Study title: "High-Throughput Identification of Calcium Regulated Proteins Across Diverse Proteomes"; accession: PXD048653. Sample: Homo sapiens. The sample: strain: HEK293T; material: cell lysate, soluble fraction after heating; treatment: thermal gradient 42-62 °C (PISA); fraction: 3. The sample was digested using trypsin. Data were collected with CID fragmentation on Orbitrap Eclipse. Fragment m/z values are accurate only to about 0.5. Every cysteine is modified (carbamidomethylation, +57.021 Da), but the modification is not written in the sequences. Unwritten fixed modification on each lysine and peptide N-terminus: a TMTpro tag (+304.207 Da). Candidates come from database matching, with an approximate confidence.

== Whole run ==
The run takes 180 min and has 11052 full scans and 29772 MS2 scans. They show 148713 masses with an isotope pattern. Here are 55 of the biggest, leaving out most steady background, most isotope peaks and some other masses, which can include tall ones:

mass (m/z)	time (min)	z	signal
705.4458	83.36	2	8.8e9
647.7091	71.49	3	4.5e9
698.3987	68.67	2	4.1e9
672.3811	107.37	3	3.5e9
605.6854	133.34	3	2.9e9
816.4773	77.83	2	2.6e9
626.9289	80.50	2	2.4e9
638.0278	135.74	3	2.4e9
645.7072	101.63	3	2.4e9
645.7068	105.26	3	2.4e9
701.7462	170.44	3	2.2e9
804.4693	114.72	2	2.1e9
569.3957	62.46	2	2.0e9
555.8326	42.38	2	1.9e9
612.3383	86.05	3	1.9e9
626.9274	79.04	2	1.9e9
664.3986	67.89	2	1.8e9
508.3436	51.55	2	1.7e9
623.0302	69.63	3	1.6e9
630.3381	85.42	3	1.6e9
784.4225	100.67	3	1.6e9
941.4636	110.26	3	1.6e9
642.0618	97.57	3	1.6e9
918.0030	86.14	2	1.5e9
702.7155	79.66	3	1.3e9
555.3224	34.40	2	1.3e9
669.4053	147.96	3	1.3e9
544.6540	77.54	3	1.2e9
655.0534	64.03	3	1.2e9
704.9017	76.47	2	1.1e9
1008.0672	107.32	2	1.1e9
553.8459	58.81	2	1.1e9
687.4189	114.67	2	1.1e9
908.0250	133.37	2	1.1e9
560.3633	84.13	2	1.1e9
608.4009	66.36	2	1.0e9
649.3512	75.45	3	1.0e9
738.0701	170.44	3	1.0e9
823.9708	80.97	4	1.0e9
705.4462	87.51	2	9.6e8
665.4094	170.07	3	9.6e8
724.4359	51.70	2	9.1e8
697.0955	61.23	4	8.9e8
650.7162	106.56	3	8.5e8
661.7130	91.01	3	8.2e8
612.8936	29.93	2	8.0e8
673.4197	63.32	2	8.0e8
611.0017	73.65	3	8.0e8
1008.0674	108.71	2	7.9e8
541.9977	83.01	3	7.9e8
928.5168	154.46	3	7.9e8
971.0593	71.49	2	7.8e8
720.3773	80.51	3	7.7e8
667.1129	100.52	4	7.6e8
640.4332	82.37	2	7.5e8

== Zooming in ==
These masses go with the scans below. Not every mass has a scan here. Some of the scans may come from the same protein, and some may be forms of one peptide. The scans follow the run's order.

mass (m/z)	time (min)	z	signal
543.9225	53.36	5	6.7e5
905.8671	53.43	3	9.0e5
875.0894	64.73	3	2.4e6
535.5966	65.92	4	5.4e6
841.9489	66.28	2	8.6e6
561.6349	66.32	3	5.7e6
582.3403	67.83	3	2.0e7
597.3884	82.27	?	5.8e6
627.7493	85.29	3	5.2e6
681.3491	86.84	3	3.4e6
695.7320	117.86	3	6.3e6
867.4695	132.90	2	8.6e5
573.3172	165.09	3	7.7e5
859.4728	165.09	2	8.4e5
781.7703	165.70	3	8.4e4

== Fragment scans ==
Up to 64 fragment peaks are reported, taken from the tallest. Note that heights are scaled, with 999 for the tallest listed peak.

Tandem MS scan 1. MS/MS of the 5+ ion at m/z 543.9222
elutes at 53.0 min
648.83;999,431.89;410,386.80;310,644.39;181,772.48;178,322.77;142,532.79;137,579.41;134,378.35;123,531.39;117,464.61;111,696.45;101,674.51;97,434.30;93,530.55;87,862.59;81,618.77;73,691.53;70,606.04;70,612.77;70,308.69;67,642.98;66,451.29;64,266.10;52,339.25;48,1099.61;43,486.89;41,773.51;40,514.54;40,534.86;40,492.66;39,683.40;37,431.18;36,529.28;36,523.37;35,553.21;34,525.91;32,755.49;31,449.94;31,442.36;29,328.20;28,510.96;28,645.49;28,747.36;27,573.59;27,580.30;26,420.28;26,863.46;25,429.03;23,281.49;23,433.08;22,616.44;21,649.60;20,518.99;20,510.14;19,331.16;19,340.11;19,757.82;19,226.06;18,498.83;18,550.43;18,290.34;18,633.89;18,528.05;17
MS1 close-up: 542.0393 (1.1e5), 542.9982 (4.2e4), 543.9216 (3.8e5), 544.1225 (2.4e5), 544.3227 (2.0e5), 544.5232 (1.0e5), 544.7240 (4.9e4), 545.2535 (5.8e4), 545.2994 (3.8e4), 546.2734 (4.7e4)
Ions assigned: 322.77 b3^2 | 386.80 b4^2 | 431.89 y5^2 | 434.30 b1 | 451.29 y1 | 531.39 b2 | 579.41 y2 | 580.30 y2 13C | 616.44 a3 | 644.39 b3 | 645.49 b3 13C | 648.83 y12^3 | 696.45 y7^2 | 755.49 b4-17 | 772.48 b4 | 773.51 b4 13C | 862.59 y5 | 863.46 y5 13C | 1099.61 b7
Potential peptides:
* EPIQPETPQPKPSVQK: 99%
Source protein: DNA primase large subunit (PRIM2, P49643)

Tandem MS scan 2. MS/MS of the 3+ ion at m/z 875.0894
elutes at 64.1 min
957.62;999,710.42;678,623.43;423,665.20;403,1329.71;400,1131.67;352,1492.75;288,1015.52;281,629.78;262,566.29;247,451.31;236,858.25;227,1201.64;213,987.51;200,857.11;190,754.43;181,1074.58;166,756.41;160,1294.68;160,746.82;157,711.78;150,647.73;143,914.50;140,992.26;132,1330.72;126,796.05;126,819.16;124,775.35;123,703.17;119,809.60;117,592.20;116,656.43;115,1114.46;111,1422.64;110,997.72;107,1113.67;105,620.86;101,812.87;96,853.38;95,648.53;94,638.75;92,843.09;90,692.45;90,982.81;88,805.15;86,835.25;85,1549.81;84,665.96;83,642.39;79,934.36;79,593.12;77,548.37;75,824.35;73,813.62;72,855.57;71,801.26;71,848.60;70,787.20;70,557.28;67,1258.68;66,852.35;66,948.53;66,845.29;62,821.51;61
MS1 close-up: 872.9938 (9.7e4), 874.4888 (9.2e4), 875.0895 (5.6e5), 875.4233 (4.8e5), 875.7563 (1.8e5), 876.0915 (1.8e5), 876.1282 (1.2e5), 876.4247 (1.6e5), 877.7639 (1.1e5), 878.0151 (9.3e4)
Ions assigned: 451.31 y1 | 548.37 y2-18 | 566.29 y2 or y8^2 | 620.86 b10-18^2 | 623.43 y3 | 629.78 b10^2 | 656.43 b11-18^2 | 665.20 b11^2 | 692.45 y4-18 | 710.42 y4 | 711.78 y11^2 | 746.82 b12^2 | 756.41 b5 | 775.35 b13^2 | 796.05 y12-18^2 | 805.15 y12^2 | 813.62 b6 | 819.16 b14^2 | 914.50 b7 | 934.36 y15^2 | 948.53 b16-18^2 | 957.62 b16^2 | 987.51 y6 | 1015.52 b8 | 1074.58 y7 | 1113.67 y8-18 | 1131.67 y8 | 1201.64 b9 | 1258.68 b10 | 1294.68 y9 | 1329.71 b11 | 1330.72 b11 13C | 1422.64 y11 | 1492.75 b12 | 1549.81 b13
Potential peptides:
* SGGSYGTTWGAYGSNYSGDK: 99%
Source protein: Trinucleotide repeat-containing gene 6A protein (TNRC6A, Q8NDV7)

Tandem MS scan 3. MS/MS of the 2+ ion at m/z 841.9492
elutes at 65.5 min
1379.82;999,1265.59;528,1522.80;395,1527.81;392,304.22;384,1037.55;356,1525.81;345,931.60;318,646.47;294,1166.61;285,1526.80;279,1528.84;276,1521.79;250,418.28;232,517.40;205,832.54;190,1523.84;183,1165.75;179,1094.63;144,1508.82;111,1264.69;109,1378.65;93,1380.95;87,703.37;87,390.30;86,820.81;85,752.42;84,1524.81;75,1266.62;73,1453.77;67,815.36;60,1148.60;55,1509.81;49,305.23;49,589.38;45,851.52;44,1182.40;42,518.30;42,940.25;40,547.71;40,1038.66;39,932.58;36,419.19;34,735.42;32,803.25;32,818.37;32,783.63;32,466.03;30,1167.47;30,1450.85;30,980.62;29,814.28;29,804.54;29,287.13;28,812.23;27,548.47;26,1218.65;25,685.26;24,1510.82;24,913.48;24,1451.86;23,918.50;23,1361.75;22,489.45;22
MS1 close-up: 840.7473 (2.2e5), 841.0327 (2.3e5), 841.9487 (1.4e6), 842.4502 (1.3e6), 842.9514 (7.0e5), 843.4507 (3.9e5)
Ions assigned: 287.13 y2-17 | 304.22 y2 | 390.30 a1 | 418.28 b1 | 489.45 a2 | 517.40 b2 | 518.30 y4 | 589.38 y5 | 646.47 b3 | 703.37 b4 | 735.42 y6-17 | 752.42 y6 | 804.54 a5 | 832.54 b5 | 851.52 y7 | 931.60 b6 | 932.58 b6 13C | 980.62 y8 | 1037.55 y9 | 1038.66 y9 13C | 1094.63 b7 | 1148.60 y10-18 | 1165.75 b8 | 1166.61 y10 | 1167.47 y10 13C | 1264.69 b9 | 1265.59 y11 | 1266.62 y11 13C | 1361.75 b10-18 | 1379.82 b10 | 1380.95 b10 13C | 1508.82 b11 | 1509.81 b11 13C
Potential peptides:
* LVEGEVYAVDER: 99%
Source protein: Gamma-glutamylaminecyclotransferase (GGACT, Q9BVM4)

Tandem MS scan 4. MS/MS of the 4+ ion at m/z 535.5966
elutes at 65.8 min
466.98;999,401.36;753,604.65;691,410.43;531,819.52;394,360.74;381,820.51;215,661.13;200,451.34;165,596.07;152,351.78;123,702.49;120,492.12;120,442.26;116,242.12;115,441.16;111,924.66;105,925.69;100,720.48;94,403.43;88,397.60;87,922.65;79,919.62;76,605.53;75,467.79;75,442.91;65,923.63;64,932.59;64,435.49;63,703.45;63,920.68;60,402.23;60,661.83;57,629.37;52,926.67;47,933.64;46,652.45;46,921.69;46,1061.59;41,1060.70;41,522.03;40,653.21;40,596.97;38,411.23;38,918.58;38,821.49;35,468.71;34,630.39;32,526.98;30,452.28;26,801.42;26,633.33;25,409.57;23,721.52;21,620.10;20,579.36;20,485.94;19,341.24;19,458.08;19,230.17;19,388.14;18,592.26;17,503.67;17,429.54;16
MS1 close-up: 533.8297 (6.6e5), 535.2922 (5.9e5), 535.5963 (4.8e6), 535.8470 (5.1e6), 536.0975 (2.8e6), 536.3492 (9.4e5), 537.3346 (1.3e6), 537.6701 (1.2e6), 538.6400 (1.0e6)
Ions assigned: 360.74 b5^2 | 401.36 b6-18^2 | 410.43 b6^2 | 441.16 y6^3 | 442.26 y2^2 | 451.34 y1 | 452.28 y1 13C | 466.98 b7^2 | 492.12 y3^2 | 604.65 y5^2 | 633.33 b4 | 661.13 y6^2 | 702.49 b5-18 | 703.45 b5-18 13C | 720.48 b5 | 721.52 b5 13C | 819.52 b6 | 820.51 b6 13C | 932.59 b7 | 933.64 b7 13C | 1060.70 b8
Potential peptides:
* VGTASVLQPVKK: 99%
Source protein: Transcriptional regulator QRICH1 (QRICH1, Q2TAL8)

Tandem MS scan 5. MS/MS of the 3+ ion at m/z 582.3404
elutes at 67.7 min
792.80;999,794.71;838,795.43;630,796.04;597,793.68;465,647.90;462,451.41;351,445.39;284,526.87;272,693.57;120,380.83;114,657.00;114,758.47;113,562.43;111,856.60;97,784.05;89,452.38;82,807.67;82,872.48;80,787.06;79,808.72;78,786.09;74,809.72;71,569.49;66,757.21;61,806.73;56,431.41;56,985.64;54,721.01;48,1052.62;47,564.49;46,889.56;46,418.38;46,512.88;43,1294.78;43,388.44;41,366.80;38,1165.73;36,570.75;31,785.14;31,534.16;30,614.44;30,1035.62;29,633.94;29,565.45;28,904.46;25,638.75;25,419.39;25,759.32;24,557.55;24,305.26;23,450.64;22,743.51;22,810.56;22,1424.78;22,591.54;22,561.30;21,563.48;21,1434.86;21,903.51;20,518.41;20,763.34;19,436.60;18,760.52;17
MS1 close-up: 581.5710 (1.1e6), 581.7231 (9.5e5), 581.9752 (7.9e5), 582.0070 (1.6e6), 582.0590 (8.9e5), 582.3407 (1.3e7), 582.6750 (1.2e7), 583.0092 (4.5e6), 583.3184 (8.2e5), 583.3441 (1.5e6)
Ions assigned: 380.83 b4^2 | 445.39 b5^2 | 451.41 y1 | 452.38 y1 13C | 518.41 b2 | 526.87 b6^2 | 562.43 y2-18 | 647.90 b8^2 | 693.57 y3 | 743.51 b4-17 | 760.52 b4 | 856.60 y4 | 889.56 b5 | 985.64 y5 | 1035.62 b6-17 | 1052.62 b6 | 1165.73 b7 | 1294.78 b8
Potential peptides:
* RGLEEYLEK: 99%
Source protein: Sorting nexin-27 (SNX27, Q96L92)

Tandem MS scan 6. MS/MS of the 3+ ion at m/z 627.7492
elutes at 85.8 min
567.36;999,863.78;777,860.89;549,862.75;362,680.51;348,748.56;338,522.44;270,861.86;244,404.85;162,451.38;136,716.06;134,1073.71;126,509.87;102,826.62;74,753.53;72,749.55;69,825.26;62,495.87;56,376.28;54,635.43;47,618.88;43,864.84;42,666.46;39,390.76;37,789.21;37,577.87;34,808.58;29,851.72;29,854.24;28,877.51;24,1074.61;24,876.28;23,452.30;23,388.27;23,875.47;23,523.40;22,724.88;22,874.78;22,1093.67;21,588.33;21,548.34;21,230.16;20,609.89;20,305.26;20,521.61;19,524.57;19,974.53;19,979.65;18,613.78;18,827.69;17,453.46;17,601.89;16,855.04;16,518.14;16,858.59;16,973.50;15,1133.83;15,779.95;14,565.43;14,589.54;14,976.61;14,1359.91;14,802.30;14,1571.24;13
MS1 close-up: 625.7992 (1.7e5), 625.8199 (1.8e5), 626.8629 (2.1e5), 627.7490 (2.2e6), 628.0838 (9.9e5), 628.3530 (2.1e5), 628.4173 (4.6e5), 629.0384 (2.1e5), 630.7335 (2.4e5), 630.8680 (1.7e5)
Ions assigned: 376.28 b1 | 404.85 b2^2 | 451.38 y1 | 452.30 y1 13C | 509.87 b4^2 | 522.44 y2 | 523.40 y2 13C | 567.36 b5^2 | 635.43 y3 | 680.51 b7^2 | 716.06 b8^2 | 748.56 y4 | 749.55 y4 13C | 753.53 y8^2 | 808.58 b2 | 863.78 y5 | 864.84 y5 13C | 1073.71 y7 | 1074.61 y7 13C | 1133.83 b5 | 1359.91 b7
Potential peptides:
* AKPIDLLAK: 99%
Source protein: Splicing factor Cactin (CACTIN, Q8WUQ7)

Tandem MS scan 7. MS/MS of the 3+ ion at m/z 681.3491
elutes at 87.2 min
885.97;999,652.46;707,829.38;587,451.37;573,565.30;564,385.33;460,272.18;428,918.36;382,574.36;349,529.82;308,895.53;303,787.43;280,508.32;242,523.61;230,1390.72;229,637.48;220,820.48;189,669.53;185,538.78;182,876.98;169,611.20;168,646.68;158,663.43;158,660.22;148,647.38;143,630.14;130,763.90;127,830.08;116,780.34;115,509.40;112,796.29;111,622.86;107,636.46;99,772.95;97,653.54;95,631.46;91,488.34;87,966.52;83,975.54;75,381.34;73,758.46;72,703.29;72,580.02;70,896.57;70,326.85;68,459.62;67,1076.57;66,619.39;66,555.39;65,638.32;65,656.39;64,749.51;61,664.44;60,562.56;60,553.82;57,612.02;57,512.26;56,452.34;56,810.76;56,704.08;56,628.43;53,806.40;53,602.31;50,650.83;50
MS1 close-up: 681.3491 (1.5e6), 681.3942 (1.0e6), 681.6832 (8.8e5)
Ions assigned: 272.18 y2 | 326.85 y6^2 | 385.33 y3 | 488.34 b6^2 | 538.78 b7^2 | 553.82 y11-18^2 | 565.30 b8-18^2 | 574.36 b8^2 | 619.39 y12-18^2 | 622.86 b9-18^2 | 652.46 y6 | 653.54 y6 13C | 656.39 b3 | 763.90 b12-18^2 | 772.95 b12^2 | 787.43 b4 | 820.48 b13-18^2 | 829.38 b13^2 | 876.98 b14-18^2 | 885.97 b14^2 | 895.53 y8 | 896.57 y8 13C | 918.36 b5 | 966.52 y9 | 975.54 b6 | 1076.57 b7 | 1390.72 b10
Potential peptides:
* SYTMMGTADQPGLIPR: 99%
Source protein: Kinesin-like protein KIF13B (KIF13B, Q9NQT8)

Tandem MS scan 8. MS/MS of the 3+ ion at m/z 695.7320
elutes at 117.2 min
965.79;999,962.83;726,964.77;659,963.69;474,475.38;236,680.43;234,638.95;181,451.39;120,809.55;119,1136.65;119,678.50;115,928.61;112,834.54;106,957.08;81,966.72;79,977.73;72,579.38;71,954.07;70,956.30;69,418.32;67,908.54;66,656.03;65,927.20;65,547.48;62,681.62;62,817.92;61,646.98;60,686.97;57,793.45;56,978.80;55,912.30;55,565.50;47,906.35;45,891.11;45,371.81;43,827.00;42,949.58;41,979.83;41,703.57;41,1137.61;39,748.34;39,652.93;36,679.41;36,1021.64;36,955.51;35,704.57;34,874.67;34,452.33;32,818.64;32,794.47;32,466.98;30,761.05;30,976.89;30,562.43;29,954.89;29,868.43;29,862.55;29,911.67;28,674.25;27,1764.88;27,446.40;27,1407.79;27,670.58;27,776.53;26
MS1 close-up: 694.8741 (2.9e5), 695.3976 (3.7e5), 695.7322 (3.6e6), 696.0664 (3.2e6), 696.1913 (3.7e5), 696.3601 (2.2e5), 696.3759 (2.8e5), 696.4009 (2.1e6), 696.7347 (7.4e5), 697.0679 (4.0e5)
Ions assigned: 418.32 b1 | 451.39 y1 | 452.33 y1 13C | 475.38 y5^2 | 547.48 b2-18 | 562.43 y2-17 | 565.50 b2 | 579.38 y2 | 638.95 y8^2 | 646.98 b8^2 | 678.50 y3 | 679.41 y3 13C | 680.43 b3 | 681.62 b3 13C | 703.57 y9^2 | 761.05 y10^2 | 776.53 y4-17 | 793.45 y4 | 794.47 y4 13C | 809.55 b4 | 817.92 b11^2 | 834.54 y11^2 | 908.54 b5 | 949.58 y5 | 1021.64 b6 | 1136.65 b7 | 1137.61 b7 13C | 1407.79 b9
Potential peptides:
* LFDEVLDRDVQK: 99%
Source protein: Ubiquitin thioesterase ZRANB1 (ZRANB1, Q9UGI0)

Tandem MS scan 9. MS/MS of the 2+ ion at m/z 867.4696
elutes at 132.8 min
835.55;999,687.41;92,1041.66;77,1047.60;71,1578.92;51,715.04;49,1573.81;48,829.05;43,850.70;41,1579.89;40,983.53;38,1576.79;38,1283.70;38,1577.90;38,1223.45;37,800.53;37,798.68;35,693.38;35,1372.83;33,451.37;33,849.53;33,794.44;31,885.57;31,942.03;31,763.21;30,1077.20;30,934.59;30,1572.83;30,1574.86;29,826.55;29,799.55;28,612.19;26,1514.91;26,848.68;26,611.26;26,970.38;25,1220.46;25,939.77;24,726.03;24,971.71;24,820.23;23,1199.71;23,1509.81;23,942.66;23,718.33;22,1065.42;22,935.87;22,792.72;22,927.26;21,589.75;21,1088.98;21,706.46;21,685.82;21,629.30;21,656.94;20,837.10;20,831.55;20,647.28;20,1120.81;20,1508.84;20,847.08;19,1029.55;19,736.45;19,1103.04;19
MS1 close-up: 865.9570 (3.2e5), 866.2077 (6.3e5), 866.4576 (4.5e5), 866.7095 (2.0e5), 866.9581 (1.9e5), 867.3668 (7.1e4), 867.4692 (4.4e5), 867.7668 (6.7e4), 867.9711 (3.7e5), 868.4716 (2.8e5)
Ions assigned: 687.41 b4 | 693.38 y5 | 800.53 b5 | 934.59 y8 | 942.66 b7 | 1029.55 y9-18 | 1041.66 b8 | 1047.60 y9 | 1199.71 a9 | 1372.83 y12
Potential peptides:
* GPLDLAAVWM[Oxidation]QGR: 90%
Source protein: RecQ-mediated genome instability protein 2 (RMI2, Q96E14)

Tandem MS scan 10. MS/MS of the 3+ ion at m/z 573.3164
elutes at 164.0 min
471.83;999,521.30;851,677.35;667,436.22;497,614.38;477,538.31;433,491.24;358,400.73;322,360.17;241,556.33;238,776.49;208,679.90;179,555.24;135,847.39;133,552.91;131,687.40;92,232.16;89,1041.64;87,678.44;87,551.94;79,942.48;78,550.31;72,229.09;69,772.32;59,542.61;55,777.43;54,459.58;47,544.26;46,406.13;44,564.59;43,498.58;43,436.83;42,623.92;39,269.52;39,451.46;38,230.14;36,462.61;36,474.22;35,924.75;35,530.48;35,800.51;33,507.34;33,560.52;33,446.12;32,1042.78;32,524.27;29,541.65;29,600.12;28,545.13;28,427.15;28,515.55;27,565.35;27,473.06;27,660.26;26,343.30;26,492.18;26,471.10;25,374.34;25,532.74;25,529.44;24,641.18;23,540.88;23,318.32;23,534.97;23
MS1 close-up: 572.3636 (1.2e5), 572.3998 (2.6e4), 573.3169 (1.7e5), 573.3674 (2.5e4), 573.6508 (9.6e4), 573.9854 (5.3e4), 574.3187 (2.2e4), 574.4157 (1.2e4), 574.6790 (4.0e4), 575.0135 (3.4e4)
Relative to scan 9, the neutral mass is about 16.00 Da lighter. Recurring here: that scan's b4, b5, b7 and b8. Moved by the same mass: that scan's y5 to 677.35.
Ions assigned: 232.16 y2 | 360.17 y3 | 400.73 b5^2 | 436.22 b6^2 | 471.83 b7^2 | 474.22 y4-17 | 491.24 y4 | 492.18 y4 13C | 521.30 b8^2 | 614.38 b9^2 | 660.26 y5-17 | 677.35 y5 | 678.44 y5 13C | 679.90 b10^2 | 687.40 b4 | 776.49 y6 | 777.43 y6 13C | 800.51 b5 | 847.39 y7 | 942.48 b7 | 1041.64 b8 | 1042.78 b8 13C
Potential peptides:
* GPLDLAAVWMQGR: 99%
Source protein: RecQ-mediated genome instability protein 2 (RMI2, Q96E14)

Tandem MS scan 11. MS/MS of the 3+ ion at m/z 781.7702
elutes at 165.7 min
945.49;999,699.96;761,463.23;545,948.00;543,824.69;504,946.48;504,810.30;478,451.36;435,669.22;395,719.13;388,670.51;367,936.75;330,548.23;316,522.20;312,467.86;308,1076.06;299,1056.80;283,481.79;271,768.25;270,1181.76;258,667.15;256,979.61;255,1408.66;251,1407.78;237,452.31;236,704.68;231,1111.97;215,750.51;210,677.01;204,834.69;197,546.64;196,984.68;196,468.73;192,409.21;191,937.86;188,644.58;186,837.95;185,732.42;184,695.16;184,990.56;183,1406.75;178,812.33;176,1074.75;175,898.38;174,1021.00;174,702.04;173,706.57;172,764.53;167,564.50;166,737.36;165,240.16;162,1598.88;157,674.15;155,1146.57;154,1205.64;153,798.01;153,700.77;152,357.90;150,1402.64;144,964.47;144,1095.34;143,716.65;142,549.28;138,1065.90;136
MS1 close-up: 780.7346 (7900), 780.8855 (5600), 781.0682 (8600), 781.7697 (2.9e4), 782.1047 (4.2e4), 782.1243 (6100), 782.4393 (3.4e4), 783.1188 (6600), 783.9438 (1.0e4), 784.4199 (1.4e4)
Ions assigned: none
Potential peptides: not identified

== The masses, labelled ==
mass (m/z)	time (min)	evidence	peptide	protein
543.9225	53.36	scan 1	EPIQPETPQPKPSVQK	PRIM2
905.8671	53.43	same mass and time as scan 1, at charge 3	EPIQPETPQPKPSVQK	PRIM2
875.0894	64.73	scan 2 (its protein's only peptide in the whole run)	SGGSYGTTWGAYGSNYSGDK	TNRC6A (rests on one peptide)
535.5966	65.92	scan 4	VGTASVLQPVKK	QRICH1
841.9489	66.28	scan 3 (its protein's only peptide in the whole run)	LVEGEVYAVDER	GGACT (rests on one peptide)
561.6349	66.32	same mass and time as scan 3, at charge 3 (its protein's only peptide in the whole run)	LVEGEVYAVDER	GGACT (rests on one peptide)
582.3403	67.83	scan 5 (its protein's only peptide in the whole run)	RGLEEYLEK	SNX27 (rests on one peptide)
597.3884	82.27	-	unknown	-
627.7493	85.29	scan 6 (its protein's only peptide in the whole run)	AKPIDLLAK	CACTIN (rests on one peptide)
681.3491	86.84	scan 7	SYTMMGTADQPGLIPR	KIF13B
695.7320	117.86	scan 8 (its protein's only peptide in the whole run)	LFDEVLDRDVQK	ZRANB1 (rests on one peptide)
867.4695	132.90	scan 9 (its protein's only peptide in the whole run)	GPLDLAAVWM[Oxidation]QGR	RMI2 (rests on one peptide)
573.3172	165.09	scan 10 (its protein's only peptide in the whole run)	GPLDLAAVWMQGR	RMI2 (rests on one peptide)
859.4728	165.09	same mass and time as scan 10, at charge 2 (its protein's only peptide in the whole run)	GPLDLAAVWMQGR	RMI2 (rests on one peptide)
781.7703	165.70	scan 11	unknown	-